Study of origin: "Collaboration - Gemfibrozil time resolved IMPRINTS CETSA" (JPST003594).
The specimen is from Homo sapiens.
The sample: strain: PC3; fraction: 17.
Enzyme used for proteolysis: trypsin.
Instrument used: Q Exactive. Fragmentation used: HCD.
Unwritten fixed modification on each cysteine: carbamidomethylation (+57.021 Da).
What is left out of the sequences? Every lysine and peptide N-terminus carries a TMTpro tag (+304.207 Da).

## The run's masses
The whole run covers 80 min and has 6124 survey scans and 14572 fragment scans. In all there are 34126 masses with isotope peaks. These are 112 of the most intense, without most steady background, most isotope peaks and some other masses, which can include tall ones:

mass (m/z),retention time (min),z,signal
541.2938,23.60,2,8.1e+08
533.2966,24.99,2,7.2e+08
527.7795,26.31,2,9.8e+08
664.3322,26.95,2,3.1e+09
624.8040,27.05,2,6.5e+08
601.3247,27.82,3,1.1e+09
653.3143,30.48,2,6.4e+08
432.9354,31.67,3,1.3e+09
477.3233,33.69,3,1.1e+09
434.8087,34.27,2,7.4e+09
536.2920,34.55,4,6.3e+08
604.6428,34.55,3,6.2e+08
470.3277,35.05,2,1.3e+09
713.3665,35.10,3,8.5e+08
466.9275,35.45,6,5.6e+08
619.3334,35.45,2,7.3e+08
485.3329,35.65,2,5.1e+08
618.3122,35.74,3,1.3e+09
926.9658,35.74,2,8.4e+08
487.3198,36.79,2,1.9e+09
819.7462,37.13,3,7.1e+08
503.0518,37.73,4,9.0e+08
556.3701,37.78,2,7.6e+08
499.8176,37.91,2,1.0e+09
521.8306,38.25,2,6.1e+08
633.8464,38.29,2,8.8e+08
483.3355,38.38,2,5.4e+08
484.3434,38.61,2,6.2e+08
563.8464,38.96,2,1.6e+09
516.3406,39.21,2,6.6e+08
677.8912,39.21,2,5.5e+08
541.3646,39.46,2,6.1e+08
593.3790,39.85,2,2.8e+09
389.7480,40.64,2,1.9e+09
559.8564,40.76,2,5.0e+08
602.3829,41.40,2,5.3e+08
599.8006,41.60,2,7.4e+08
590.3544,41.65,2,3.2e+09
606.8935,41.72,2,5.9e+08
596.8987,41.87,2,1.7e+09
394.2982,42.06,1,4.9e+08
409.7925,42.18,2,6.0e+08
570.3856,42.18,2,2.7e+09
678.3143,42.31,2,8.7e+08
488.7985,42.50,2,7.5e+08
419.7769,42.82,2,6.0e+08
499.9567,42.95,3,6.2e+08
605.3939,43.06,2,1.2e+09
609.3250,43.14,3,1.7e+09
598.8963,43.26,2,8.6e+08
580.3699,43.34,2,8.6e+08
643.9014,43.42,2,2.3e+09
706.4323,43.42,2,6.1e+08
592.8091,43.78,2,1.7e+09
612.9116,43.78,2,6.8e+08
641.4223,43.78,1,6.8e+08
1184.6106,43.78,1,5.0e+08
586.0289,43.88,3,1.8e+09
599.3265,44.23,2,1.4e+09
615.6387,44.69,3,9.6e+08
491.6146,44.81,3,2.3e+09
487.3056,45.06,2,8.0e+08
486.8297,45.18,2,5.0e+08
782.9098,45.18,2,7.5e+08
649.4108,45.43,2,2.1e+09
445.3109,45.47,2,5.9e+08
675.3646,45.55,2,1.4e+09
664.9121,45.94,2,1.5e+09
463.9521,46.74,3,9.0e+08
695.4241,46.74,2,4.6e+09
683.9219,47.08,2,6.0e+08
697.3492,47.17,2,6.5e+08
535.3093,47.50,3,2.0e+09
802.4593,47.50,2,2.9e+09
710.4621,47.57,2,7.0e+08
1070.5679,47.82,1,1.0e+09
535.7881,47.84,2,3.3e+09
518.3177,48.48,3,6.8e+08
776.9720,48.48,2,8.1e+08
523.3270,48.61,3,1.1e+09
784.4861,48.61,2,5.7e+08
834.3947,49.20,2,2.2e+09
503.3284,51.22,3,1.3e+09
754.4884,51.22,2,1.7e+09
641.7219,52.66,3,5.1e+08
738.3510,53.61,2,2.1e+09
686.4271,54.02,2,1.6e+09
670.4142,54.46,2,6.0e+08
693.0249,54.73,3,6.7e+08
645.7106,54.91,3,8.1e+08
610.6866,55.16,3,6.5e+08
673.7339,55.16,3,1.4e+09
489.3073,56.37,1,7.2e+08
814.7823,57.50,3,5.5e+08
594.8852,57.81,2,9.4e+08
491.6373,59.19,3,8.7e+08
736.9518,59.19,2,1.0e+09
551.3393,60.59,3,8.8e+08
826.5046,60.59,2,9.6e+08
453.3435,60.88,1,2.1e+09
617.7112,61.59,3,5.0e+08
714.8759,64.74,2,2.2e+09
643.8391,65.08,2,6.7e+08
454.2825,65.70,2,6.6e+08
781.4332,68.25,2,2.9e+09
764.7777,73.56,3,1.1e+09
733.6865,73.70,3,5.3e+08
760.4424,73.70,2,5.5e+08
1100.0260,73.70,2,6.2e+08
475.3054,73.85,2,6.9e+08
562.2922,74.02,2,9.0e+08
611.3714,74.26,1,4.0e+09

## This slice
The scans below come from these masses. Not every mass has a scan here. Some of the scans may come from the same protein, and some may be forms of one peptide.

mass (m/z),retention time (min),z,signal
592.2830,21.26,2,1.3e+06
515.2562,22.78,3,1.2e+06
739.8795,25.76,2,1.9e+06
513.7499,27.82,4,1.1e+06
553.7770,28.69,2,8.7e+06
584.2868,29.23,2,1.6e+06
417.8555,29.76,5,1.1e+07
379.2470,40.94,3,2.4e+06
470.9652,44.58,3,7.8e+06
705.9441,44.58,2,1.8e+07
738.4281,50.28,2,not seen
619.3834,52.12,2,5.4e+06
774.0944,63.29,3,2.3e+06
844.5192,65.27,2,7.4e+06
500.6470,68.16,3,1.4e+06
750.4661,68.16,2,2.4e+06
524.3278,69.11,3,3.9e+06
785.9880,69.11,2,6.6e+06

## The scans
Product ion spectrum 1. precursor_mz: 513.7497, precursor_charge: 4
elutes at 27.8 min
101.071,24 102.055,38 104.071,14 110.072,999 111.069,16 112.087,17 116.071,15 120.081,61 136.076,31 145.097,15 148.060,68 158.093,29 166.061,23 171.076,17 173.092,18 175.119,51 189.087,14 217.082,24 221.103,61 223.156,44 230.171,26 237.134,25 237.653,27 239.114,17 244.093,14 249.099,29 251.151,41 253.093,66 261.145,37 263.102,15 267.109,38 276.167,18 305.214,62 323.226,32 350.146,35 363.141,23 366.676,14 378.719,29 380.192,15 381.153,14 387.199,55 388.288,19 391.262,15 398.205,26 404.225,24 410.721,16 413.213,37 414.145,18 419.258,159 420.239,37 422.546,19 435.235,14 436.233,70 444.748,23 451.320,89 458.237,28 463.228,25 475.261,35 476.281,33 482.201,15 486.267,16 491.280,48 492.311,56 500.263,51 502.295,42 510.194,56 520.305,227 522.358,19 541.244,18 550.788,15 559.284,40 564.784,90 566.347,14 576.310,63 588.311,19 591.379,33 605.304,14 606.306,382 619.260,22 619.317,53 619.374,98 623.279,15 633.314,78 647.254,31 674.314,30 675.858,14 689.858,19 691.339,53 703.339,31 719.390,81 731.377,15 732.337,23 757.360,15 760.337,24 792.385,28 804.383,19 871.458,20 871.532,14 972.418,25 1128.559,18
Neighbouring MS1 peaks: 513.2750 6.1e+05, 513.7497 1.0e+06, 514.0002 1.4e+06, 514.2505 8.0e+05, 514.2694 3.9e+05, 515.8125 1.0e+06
Fragment annotation:
m/z 110.072: imm H
m/z 520.305: b_2
m/z 419.258: b_1
m/z 619.374: b_3
m/z 564.784: b_7++
m/z 633.314: b_8++
m/z 436.233: b_5++
m/z 148.060: y_1
m/z 253.093: int HD
m/z 305.214: whole tag
m/z 510.194: int HDQE
m/z 492.311: a_2
m/z 500.263: b_6++
m/z 223.156: int HI-CO
m/z 502.295: b_2-H2O
m/z 251.151: int HI
m/z 102.055: imm E
m/z 267.109: int EH
m/z 261.145: y_2
m/z 591.379: a_3
m/z 378.719: b_4++
m/z 249.099: int EH-H2O
m/z 398.205: y_3
m/z 237.134: int VH
m/z 101.071: imm Q
m/z 871.458: b_5
m/z 422.546: b_8+++
m/z 689.858: b_9++
m/z 1128.559: b_7
m/z 414.145: int M[Oxidation]EH
m/z 239.114: int EH-CO
m/z 391.262: a_1
m/z 380.192: y_3-H2O
m/z 381.153: int HDQ
m/z 244.093: int DQ
Likeliest peptide: NTVHDQEHIM[Oxidation]EHLE
How sure: very strong

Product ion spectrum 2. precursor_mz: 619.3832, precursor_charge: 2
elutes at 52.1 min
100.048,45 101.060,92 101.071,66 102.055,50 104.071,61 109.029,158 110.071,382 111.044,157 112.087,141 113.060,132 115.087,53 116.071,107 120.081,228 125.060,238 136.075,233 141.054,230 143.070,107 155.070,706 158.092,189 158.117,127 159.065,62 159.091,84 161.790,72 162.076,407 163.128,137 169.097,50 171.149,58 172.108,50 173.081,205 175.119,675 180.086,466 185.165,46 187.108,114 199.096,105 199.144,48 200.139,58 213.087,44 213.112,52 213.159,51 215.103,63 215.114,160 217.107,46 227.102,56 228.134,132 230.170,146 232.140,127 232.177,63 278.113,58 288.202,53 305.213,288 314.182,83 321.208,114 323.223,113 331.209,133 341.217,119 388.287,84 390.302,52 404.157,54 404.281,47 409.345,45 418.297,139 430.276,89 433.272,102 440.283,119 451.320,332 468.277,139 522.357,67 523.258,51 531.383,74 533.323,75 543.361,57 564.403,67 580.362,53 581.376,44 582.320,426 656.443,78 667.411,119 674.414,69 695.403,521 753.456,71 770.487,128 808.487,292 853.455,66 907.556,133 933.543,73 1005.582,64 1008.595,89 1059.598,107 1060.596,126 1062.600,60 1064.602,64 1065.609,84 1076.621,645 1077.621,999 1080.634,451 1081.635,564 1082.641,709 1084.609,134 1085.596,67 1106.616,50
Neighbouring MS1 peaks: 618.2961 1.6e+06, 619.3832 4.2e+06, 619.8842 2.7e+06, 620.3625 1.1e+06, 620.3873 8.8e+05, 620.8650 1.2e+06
Fragment annotation:
m/z 175.119: y_1
m/z 695.403: b_3
m/z 582.320: b_2
m/z 808.487: b_4
m/z 305.213: whole tag
m/z 136.075: imm Y
m/z 158.092: y_1-NH3
m/z 215.114: y_2-NH3
m/z 112.087: imm R-NH3
m/z 468.277: b_1
m/z 331.209: y_3
m/z 907.556: b_5
m/z 770.487: y_7
m/z 232.140: y_2
m/z 440.283: a_1
m/z 341.217: int NLI
m/z 667.411: a_3
m/z 430.276: y_4
m/z 314.182: y_3-NH3
m/z 656.443: y_6
m/z 753.456: y_7-NH3
m/z 543.361: y_5
Likeliest peptide: YNLIVVGR
How sure: very strong

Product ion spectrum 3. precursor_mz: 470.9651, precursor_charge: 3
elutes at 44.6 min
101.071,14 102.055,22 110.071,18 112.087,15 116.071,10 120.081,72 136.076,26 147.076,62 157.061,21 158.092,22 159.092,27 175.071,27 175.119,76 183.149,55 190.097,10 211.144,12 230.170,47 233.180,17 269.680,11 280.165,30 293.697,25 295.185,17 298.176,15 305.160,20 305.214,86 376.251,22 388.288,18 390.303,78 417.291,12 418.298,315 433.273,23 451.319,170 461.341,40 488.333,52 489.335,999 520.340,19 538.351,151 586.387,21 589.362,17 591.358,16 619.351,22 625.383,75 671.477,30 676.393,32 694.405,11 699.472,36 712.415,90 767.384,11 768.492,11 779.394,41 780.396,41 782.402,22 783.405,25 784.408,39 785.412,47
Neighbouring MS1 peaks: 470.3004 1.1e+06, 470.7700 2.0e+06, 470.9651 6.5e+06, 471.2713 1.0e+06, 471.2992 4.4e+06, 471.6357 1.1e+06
Fragment annotation:
m/z 489.335: b_2
m/z 418.298: b_1
m/z 451.319: y_1
m/z 538.351: y_2
m/z 712.415: y_4
m/z 305.214: whole tag
m/z 390.303: a_1
m/z 625.383: y_3
m/z 147.076: int SS-CO
m/z 183.149: int PI-CO
m/z 461.341: a_2
m/z 699.472: b_4
m/z 280.165: int PIS-H2O
m/z 671.477: a_4
m/z 175.071: int SS
m/z 586.387: b_3
m/z 157.061: int SS-H2O
m/z 520.340: y_2-H2O
m/z 298.176: int PIS
m/z 211.144: int PI
m/z 269.680: y_2++
m/z 768.492: b_5-H2O
m/z 694.405: y_4-H2O
Likeliest peptide: LAPISSSK
How sure: very strong

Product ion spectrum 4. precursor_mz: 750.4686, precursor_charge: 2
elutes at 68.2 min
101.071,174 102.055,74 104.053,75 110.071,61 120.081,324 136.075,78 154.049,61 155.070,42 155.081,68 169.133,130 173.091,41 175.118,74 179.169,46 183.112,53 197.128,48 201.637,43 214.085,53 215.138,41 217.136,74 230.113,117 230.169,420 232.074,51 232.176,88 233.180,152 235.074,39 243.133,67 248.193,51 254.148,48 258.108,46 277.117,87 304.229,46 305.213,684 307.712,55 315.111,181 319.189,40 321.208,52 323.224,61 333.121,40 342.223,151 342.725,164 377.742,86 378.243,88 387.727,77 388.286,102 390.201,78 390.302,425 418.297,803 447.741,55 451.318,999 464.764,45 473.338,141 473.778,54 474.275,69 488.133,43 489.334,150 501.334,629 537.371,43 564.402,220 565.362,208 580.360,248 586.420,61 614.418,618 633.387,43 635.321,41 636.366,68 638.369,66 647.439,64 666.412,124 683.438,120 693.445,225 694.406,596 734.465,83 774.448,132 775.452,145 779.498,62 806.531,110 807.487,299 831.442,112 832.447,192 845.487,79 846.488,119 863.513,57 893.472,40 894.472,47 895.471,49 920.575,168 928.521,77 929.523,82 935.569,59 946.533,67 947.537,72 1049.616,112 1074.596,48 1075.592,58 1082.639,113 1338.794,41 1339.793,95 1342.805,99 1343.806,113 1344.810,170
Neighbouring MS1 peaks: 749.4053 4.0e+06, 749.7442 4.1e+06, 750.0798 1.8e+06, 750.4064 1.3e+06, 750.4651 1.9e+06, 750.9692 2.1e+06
Fragment annotation:
m/z 451.318: y_1
m/z 418.297: b_1
m/z 305.213: whole tag
m/z 694.406: b_3
m/z 390.302: a_1
m/z 120.081: imm F
m/z 807.487: b_4
m/z 580.360: y_2
m/z 693.445: y_3
m/z 565.362: b_2
m/z 920.575: b_5
m/z 666.412: a_3
m/z 1082.639: y_6
m/z 1049.616: b_6
m/z 806.531: y_4
m/z 390.201: int FEI
m/z 102.055: imm E
m/z 779.498: a_4
m/z 935.569: y_5
m/z 537.371: a_2
Likeliest peptide: IFEILEK
How sure: strong

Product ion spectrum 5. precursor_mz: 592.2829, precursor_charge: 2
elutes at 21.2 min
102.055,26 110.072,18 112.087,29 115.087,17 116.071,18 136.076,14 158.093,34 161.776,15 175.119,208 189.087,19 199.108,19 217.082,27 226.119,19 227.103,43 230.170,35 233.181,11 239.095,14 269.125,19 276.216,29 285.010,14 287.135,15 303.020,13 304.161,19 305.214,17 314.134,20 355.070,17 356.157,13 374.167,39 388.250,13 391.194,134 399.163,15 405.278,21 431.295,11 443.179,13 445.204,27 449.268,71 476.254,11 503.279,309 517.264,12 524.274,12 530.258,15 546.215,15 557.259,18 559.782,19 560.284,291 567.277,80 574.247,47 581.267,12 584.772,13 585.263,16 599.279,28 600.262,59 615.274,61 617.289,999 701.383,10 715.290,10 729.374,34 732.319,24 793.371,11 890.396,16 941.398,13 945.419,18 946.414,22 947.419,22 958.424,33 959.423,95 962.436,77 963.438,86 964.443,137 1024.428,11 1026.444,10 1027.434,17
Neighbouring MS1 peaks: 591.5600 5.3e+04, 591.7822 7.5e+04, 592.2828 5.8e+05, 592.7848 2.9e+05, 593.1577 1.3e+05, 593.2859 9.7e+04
Fragment annotation:
m/z 617.289: y_5
m/z 503.279: b_2-CH4SO
m/z 560.284: precursor-CH4SO++
m/z 175.119: y_1
m/z 391.194: y_3
m/z 567.277: b_2
m/z 600.262: y_5-NH3
m/z 227.103: int PE
m/z 374.167: y_3-NH3
m/z 729.374: b_4-CH4SO
m/z 158.093: y_1-NH3
m/z 112.087: imm R-NH3
m/z 599.279: y_5-H2O
m/z 217.082: int ES
m/z 102.055: imm E
m/z 732.319: y_6
m/z 314.134: int PES
m/z 189.087: int ES-CO
m/z 199.108: int PE-CO
m/z 304.161: y_2
m/z 305.214: whole tag
m/z 287.135: y_2-NH3
m/z 443.179: int PESE
m/z 793.371: b_4
m/z 715.290: y_6-NH3
Likeliest peptide: M[Oxidation]DPESER
How sure: strong

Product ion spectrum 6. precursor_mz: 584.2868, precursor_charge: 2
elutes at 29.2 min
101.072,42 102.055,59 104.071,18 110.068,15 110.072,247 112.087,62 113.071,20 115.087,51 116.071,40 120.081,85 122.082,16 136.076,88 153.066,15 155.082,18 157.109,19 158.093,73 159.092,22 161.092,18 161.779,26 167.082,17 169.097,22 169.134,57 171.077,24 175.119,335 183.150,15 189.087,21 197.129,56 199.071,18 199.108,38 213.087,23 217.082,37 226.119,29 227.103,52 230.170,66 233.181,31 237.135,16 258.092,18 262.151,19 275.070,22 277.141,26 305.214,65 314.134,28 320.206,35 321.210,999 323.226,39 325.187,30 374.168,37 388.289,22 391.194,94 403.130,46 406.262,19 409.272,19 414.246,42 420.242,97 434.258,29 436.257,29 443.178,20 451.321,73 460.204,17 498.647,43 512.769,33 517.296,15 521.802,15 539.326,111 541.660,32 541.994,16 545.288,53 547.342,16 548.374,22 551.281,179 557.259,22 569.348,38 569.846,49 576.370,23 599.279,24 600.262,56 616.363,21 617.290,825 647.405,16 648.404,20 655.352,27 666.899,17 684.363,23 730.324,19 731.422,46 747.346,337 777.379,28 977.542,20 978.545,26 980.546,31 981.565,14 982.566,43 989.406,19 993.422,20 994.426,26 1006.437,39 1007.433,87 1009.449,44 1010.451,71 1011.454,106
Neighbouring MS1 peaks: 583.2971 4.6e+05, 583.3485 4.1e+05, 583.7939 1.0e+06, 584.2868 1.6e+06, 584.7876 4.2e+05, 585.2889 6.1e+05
Relative to scan 5, this peptide measures about 15.99 Da lighter. The peaks in common include that scan's y_1, y_3 and y_5. Shifted by that mass: that scan's b_2 to 551.281, b_4 to 777.379.
Fragment annotation:
m/z 617.290: y_5
m/z 175.119: y_1
m/z 551.281: b_2
m/z 391.194: y_3
m/z 158.093: y_1-NH3
m/z 305.214: whole tag
m/z 112.087: imm R-NH3
m/z 102.055: imm E
m/z 600.262: y_5-NH3
m/z 374.168: y_3-NH3
m/z 436.257: b_1
m/z 314.134: int PES
m/z 777.379: b_4
m/z 599.279: y_5-H2O
m/z 443.178: int PESE
m/z 157.109: y_1-H2O
Likeliest peptide: MDPESER
How sure: moderate

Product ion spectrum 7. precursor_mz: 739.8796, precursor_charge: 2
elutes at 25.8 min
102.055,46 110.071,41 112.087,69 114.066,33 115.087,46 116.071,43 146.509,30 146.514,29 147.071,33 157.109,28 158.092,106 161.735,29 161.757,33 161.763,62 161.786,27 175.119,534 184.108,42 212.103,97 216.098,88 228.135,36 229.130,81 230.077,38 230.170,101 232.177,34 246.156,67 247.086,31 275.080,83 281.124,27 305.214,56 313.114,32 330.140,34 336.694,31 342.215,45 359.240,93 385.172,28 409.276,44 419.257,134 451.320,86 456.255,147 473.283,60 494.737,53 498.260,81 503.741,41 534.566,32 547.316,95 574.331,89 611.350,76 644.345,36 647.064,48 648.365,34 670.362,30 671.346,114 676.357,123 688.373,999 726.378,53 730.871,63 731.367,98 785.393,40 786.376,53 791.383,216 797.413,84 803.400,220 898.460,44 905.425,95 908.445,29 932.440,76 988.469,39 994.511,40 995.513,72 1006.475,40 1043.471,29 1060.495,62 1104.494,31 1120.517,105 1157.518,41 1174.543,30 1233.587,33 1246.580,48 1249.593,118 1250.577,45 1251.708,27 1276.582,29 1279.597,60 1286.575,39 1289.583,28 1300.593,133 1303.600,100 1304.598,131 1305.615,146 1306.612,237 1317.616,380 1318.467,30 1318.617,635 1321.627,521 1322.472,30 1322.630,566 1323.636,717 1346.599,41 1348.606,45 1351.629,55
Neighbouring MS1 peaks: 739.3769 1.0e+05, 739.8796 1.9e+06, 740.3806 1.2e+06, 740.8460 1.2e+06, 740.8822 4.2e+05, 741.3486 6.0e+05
Fragment annotation:
m/z 688.373: y_6
m/z 175.119: y_1
m/z 803.400: y_7
m/z 791.383: b_4
m/z 456.255: y_4-NH3
m/z 419.257: b_1
m/z 676.357: b_3
m/z 671.346: y_6-NH3
m/z 158.092: y_1-NH3
m/z 1120.517: b_7
m/z 731.367: precursor-NH3++
m/z 547.316: b_2
m/z 905.425: b_5
m/z 359.240: y_3
m/z 574.331: y_5
m/z 229.130: y_2-NH3
m/z 932.440: y_8
m/z 112.087: imm R-NH3
m/z 246.156: y_2
m/z 730.871: precursor-H2O++
m/z 1060.495: y_9
m/z 473.283: y_4
m/z 305.214: whole tag
m/z 786.376: y_7-NH3
m/z 102.055: imm E
m/z 342.215: y_3-NH3
m/z 785.393: y_7-H2O
m/z 1006.475: b_6
m/z 988.469: b_6-H2O
m/z 330.140: int NTN
m/z 648.365: a_3
m/z 670.362: y_6-H2O
m/z 1043.471: y_9-NH3
m/z 157.109: y_1-H2O
Likeliest peptide: NQEDNTNLAR
How sure: very strong

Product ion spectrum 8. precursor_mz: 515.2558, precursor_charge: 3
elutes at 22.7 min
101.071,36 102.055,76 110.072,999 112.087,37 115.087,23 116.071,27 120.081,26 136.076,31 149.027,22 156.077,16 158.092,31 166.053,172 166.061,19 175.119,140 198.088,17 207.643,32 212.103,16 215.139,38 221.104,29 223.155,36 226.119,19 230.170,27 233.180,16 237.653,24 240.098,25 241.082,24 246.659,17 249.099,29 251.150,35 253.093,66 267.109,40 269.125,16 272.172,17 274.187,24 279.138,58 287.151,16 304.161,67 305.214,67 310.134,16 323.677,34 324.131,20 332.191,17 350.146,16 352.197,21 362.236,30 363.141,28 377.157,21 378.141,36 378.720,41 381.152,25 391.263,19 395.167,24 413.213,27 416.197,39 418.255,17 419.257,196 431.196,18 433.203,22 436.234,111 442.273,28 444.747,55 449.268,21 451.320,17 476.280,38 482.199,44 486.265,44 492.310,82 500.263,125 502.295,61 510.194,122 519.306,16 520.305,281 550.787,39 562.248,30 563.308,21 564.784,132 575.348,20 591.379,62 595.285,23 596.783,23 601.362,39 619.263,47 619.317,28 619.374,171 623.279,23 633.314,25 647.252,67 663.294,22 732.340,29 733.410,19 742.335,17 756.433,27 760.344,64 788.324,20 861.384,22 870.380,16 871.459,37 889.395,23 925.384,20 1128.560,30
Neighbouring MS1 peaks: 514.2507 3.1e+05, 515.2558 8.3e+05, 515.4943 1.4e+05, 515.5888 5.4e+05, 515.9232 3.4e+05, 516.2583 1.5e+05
Against scan 1, this peptide measures about 508.22 Da lighter. Recurring here: that scan's b_3, b_4++, b_5, b_5++, b_6++, b_7, b_7++ and b_8++.
Fragment annotation:
m/z 110.072: imm H
m/z 520.305: b_2
m/z 419.257: b_1
m/z 166.053: y_1
m/z 619.374: b_3
m/z 564.784: b_7++
m/z 500.263: b_6++
m/z 510.194: int HDQE
m/z 436.234: b_5++
m/z 492.310: a_2
m/z 102.055: imm E
m/z 305.214: whole tag
m/z 253.093: int HD
m/z 591.379: a_3
m/z 502.295: b_2-H2O
m/z 279.138: y_2
m/z 378.720: b_4++
m/z 267.109: int EH
m/z 416.197: y_3
m/z 601.362: b_3-H2O
m/z 215.139: y_2-CH4SO
m/z 871.459: b_5
m/z 223.155: int HI-CO
m/z 101.071: imm Q
m/z 251.150: int HI
m/z 1128.560: b_7
m/z 249.099: int EH-H2O
m/z 756.433: b_4
m/z 633.314: b_8++
m/z 381.152: int HDQ
m/z 395.167: int QEH
m/z 861.384: y_7-CH4SO
m/z 352.197: y_3-CH4SO
m/z 377.157: int QEH-H2O
m/z 788.324: y_6
m/z 925.384: y_7
m/z 391.263: a_1
Likeliest peptide: NTVHDQEHIM[Oxidation]
How sure: very strong

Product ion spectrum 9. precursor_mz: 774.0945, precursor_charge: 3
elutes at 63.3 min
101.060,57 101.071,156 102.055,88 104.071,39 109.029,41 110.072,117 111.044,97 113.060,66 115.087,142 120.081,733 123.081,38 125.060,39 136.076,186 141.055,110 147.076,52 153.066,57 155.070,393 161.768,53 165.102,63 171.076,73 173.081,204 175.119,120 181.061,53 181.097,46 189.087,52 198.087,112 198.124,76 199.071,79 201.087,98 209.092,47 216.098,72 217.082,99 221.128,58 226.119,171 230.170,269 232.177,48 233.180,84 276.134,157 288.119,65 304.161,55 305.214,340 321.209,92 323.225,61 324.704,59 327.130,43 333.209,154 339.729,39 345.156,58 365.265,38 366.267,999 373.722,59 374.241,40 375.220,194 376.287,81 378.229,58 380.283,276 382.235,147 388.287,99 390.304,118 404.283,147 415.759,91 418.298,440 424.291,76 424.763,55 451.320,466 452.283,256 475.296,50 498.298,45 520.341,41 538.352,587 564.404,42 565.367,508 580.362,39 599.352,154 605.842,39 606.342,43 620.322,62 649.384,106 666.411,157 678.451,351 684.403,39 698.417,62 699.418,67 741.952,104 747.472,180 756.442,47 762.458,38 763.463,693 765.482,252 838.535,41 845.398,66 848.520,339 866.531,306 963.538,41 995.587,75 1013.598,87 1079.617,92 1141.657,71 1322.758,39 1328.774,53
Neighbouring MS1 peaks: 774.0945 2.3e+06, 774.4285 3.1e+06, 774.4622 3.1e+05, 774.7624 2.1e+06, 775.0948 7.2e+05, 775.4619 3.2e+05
Fragment annotation:
m/z 120.081: imm F
m/z 763.463: y_4
m/z 538.352: y_2
m/z 565.367: b_2
m/z 451.320: y_1
m/z 418.298: b_1
m/z 678.451: b_3
m/z 305.214: whole tag
m/z 848.520: b_5-H2O
m/z 866.531: b_5
m/z 765.482: b_4
m/z 747.472: b_4-H2O
m/z 226.119: int PQ
m/z 276.134: int FQ
m/z 666.411: y_3
m/z 101.071: imm Q
m/z 382.235: y_4++
m/z 390.304: a_1
m/z 198.087: int QS-H2O
m/z 649.384: y_3-NH3
m/z 217.082: int SE
m/z 201.087: int EA
m/z 102.055: imm E
m/z 1013.598: b_6
m/z 199.071: int SE-H2O
m/z 198.124: int PQ-CO
m/z 995.587: b_6-H2O
m/z 171.076: int ST-H2O
m/z 216.098: int QS
m/z 1141.657: b_7
m/z 288.119: int SEA
m/z 373.722: y_4-NH3++
m/z 324.704: y_3-H2O++
m/z 189.087: int ST
m/z 520.341: y_2-H2O
m/z 838.535: a_5
m/z 963.538: y_6
Likeliest peptide: IFLSTFQSEAEPQSK
How sure: very strong

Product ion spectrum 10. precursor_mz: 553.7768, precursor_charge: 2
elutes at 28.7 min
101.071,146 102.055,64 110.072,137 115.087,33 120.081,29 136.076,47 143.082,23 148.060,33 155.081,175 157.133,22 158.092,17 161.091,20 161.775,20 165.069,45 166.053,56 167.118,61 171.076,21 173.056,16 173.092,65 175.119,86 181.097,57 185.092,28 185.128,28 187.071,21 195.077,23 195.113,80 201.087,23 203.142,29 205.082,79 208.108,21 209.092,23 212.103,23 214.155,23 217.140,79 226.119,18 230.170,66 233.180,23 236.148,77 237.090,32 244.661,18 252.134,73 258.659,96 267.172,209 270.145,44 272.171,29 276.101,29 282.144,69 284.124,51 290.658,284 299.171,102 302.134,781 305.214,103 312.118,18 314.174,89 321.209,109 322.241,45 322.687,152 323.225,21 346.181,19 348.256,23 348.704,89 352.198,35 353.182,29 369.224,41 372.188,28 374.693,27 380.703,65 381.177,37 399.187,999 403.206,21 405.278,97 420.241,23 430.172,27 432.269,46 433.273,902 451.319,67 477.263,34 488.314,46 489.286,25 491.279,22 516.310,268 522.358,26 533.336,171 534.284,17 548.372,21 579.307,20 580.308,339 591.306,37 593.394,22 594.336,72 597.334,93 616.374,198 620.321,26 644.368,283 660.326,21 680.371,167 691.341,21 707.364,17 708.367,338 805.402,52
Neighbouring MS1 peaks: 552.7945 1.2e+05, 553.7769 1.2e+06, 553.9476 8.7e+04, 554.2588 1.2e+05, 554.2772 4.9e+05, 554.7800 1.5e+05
Fragment annotation:
m/z 399.187: y_4
m/z 433.273: b_1
m/z 302.134: y_3
m/z 580.308: b_2
m/z 708.367: b_3
m/z 644.368: b_3-CH4SO
m/z 516.310: b_2-CH4SO
m/z 155.081: int PG
m/z 680.371: a_3
m/z 101.071: imm Q
m/z 305.214: whole tag
m/z 405.278: a_1
m/z 195.113: int PP
m/z 205.082: y_2
m/z 252.134: int PPG
m/z 102.055: imm E
m/z 167.118: int PP-CO
m/z 284.124: y_3-H2O
m/z 381.177: y_4-H2O
m/z 148.060: y_1
m/z 276.101: int M[Oxidation]Q
m/z 187.071: y_2-H2O
m/z 691.341: b_3-NH3
m/z 226.119: int QP
Likeliest peptide: QM[Oxidation]QPPGE
How sure: very strong

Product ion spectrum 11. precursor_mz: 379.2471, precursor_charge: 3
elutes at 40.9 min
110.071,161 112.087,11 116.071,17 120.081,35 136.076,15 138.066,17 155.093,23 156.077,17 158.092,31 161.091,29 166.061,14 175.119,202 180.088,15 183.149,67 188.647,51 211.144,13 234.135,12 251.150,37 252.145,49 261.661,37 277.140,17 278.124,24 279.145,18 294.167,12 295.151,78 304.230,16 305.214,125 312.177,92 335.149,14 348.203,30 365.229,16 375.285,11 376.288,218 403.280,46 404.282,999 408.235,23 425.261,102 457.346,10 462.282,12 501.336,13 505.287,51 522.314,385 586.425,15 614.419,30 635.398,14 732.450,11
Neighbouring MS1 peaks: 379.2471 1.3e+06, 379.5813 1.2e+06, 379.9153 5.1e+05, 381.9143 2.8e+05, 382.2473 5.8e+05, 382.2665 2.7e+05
Fragment annotation:
m/z 404.282: b_1
m/z 522.314: y_4
m/z 376.288: a_1
m/z 175.119: y_1
m/z 110.071: imm H
m/z 305.214: whole tag
m/z 425.261: y_3
m/z 312.177: y_2
m/z 295.151: y_2-NH3
m/z 183.149: int LP-CO
m/z 505.287: y_4-NH3
m/z 261.661: y_4++
m/z 251.150: int LH
m/z 158.092: y_1-NH3
m/z 614.419: b_3
m/z 348.203: int PLH
m/z 408.235: y_3-NH3
m/z 586.425: a_3
m/z 211.144: int LP
m/z 294.167: y_2-H2O
m/z 732.450: y_6
m/z 112.087: imm R-NH3
Likeliest peptide: VLPPLHR
How sure: weak
Next best: VPLPLHR - very weak; VPPILHR - very weak

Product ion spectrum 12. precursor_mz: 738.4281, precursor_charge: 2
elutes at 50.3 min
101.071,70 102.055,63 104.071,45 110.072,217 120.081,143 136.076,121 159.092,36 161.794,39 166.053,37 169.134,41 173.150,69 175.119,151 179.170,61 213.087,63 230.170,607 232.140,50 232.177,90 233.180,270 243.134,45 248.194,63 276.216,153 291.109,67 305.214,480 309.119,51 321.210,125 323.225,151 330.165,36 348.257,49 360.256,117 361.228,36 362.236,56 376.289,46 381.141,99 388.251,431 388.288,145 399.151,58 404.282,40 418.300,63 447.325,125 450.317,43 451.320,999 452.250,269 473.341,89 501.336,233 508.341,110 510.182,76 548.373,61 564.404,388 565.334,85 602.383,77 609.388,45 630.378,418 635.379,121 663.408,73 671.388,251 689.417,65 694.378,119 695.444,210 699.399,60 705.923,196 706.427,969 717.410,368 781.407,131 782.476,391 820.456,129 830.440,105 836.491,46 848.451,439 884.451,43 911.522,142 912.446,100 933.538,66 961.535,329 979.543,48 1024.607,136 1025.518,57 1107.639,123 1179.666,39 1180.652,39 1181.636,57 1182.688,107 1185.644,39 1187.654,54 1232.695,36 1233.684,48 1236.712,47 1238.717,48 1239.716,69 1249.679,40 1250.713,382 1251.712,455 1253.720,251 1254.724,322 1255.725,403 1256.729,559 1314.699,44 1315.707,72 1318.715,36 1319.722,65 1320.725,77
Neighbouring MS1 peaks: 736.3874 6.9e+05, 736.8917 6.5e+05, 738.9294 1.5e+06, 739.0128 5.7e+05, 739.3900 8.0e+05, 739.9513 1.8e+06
Fragment annotation:
m/z 451.320: y_1
m/z 706.427: precursor-CH4SO++
m/z 305.214: whole tag
m/z 848.451: b_5-CH4SO
m/z 630.378: b_3-CH4SO
m/z 782.476: y_4
m/z 564.404: y_2
m/z 961.535: b_6-CH4SO
m/z 452.250: b_1
m/z 501.336: b_2-CH4SO
m/z 911.522: y_5
m/z 1024.607: y_6
m/z 694.378: b_3
m/z 912.446: b_5
m/z 565.334: b_2
m/z 102.055: imm E
m/z 884.451: a_5
Likeliest peptide: M[Oxidation]LEAM[Oxidation]IK
How sure: very strong

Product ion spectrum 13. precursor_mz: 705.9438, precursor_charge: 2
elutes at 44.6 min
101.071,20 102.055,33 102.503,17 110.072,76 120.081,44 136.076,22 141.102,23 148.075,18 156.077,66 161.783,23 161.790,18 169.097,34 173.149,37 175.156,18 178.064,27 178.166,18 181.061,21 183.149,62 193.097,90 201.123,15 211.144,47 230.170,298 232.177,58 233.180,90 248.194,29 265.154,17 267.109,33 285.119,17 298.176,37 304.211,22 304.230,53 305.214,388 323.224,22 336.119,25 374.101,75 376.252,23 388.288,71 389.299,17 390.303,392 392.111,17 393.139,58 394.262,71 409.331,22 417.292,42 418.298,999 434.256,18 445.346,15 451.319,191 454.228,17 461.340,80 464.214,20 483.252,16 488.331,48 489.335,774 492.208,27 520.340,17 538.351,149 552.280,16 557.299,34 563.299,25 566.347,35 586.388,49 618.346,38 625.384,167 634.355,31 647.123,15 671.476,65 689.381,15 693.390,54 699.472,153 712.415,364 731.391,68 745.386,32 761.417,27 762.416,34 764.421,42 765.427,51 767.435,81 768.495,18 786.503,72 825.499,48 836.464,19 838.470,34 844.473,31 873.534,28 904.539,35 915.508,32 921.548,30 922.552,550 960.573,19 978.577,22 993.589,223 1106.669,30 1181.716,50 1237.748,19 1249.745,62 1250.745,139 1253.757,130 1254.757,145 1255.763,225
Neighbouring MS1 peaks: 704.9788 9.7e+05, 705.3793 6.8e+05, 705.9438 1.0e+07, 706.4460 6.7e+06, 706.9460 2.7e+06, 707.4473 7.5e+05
Same neutral mass as scan 3, in a different charge state and at about the same time. Recurring here: scan 3's b_1, b_2, b_3, b_4, y_1, y_2, y_3 and y_4.
Fragment annotation:
m/z 418.298: b_1
m/z 489.335: b_2
m/z 922.552: y_6
m/z 390.303: a_1
m/z 305.214: whole tag
m/z 712.415: y_4
m/z 993.589: y_7
m/z 451.319: y_1
m/z 625.384: y_3
m/z 699.472: b_4
m/z 538.351: y_2
m/z 461.340: a_2
m/z 786.503: b_5
m/z 671.476: a_4
m/z 183.149: int PI-CO
m/z 586.388: b_3
m/z 825.499: y_5
m/z 211.144: int PI
m/z 298.176: int PIS
m/z 904.539: y_6-H2O
m/z 169.097: int AP
m/z 873.534: b_6
m/z 141.102: int AP-CO
m/z 960.573: b_7
m/z 768.495: b_5-H2O
m/z 520.340: y_2-H2O
m/z 201.123: int IS
Likeliest peptide: LAPISSSK
How sure: very strong

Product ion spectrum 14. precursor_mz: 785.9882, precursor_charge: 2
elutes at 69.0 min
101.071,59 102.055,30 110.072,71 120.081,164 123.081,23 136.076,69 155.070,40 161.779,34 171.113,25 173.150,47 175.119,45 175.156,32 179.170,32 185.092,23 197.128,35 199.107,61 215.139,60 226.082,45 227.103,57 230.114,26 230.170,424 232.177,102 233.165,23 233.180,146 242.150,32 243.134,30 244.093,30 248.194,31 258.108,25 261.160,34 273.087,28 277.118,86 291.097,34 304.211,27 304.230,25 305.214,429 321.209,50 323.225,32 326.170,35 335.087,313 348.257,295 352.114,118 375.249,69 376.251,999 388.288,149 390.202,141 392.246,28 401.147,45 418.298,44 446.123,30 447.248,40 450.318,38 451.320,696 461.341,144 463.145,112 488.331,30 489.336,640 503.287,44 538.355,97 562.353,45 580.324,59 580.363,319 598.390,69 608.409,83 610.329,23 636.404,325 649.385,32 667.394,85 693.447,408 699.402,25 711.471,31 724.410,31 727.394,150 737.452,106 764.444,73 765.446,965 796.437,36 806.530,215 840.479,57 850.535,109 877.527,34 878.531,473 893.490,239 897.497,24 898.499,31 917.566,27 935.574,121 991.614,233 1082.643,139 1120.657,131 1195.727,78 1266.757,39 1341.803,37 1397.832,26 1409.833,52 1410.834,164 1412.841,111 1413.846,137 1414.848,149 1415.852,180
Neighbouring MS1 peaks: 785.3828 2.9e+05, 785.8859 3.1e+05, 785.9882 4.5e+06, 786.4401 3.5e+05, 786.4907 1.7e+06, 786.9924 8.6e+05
Relative to scan 4, the neutral mass is about 71.04 Da heavier. The peaks in common include scan 4's y_1, y_2, y_3, y_4, y_5 and y_6. Shifted by that mass: scan 4's b_1 to 489.336 (b_2 here), b_2 to 636.404 (b_3 here), b_3 to 765.446 (b_4 here), b_4 to 878.531 (b_5 here), b_5 to 991.614 (b_6 here).
Fragment annotation:
m/z 376.251: b_1
m/z 765.446: b_4
m/z 451.320: y_1
m/z 489.336: b_2
m/z 878.531: b_5
m/z 305.214: whole tag
m/z 693.447: y_3
m/z 636.404: b_3
m/z 580.363: y_2
m/z 348.257: a_1
m/z 991.614: b_6
m/z 806.530: y_4
m/z 120.081: imm F
m/z 461.341: a_2
m/z 390.202: int IFE
m/z 1082.643: y_6
m/z 1120.657: b_7
m/z 935.574: y_5
m/z 850.535: a_5
m/z 737.452: a_4
m/z 277.118: int FE
m/z 608.409: a_3
m/z 1195.727: y_7
m/z 215.139: int EI-CO
m/z 562.353: y_2-H2O
m/z 503.287: int IFEI
m/z 261.160: int IF
m/z 102.055: imm E
m/z 243.134: int EI
m/z 917.566: y_5-H2O
m/z 233.165: int IF-CO
Likeliest peptide: AIFEILEK
How sure: very strong

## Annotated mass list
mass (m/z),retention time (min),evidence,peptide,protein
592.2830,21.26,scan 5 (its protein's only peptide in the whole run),M[Oxidation]DPESER,PBXIP1 (rests on one peptide)
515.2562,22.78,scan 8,NTVHDQEHIM[Oxidation],MCFD2
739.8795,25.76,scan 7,NQEDNTNLAR,PRMT5
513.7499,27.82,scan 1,NTVHDQEHIM[Oxidation]EHLE,MCFD2
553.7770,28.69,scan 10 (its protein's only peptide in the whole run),QM[Oxidation]QPPGE,SVBP (rests on one peptide)
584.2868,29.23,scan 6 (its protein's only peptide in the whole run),MDPESER (uncertain),"PBXIP1, if the peptide is right (rests on one peptide)"
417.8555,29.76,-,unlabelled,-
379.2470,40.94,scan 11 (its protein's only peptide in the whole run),VLPPLHR (only a guess),"ADAM12, if the peptide is right (rests on one peptide)"
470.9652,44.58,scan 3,LAPISSSK,PRMT5
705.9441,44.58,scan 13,LAPISSSK,PRMT5
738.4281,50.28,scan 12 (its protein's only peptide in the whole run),M[Oxidation]LEAM[Oxidation]IK,MICALL1 (rests on one peptide)
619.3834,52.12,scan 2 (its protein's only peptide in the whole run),YNLIVVGR,DDB2 (rests on one peptide)
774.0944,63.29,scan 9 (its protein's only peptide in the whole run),IFLSTFQSEAEPQSK,GPR39 (rests on one peptide)
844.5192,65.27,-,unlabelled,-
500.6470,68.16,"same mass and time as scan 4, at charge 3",IFEILEK,PAICS (or a close relative)
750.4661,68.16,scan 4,IFEILEK,PAICS (or a close relative)
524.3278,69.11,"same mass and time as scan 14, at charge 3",AIFEILEK,PAICS
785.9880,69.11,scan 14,AIFEILEK,PAICS

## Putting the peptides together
- Scans 1 and 8: 2 peptides of Multiple coagulation factor deficiency protein 2 (MCFD2, Q8NI22). These scans cover residues 44-57 of its 146 residues.
- Scans 3, 7 and 13: 2 peptides of Protein arginine N-methyltransferase 5 (PRMT5, O14744). These scans cover residues 127-136 and 472-479 of its 637 residues.
- Scans 4 and 14: 2 peptides of Bifunctional phosphoribosylaminoimidazole carboxylase/phosphoribosylaminoimidazole succinocarboxamide synthetase (PAICS, P22234). These scans cover residues 171-178 of its 425 residues. 1 of the peptides could also come from a close relative.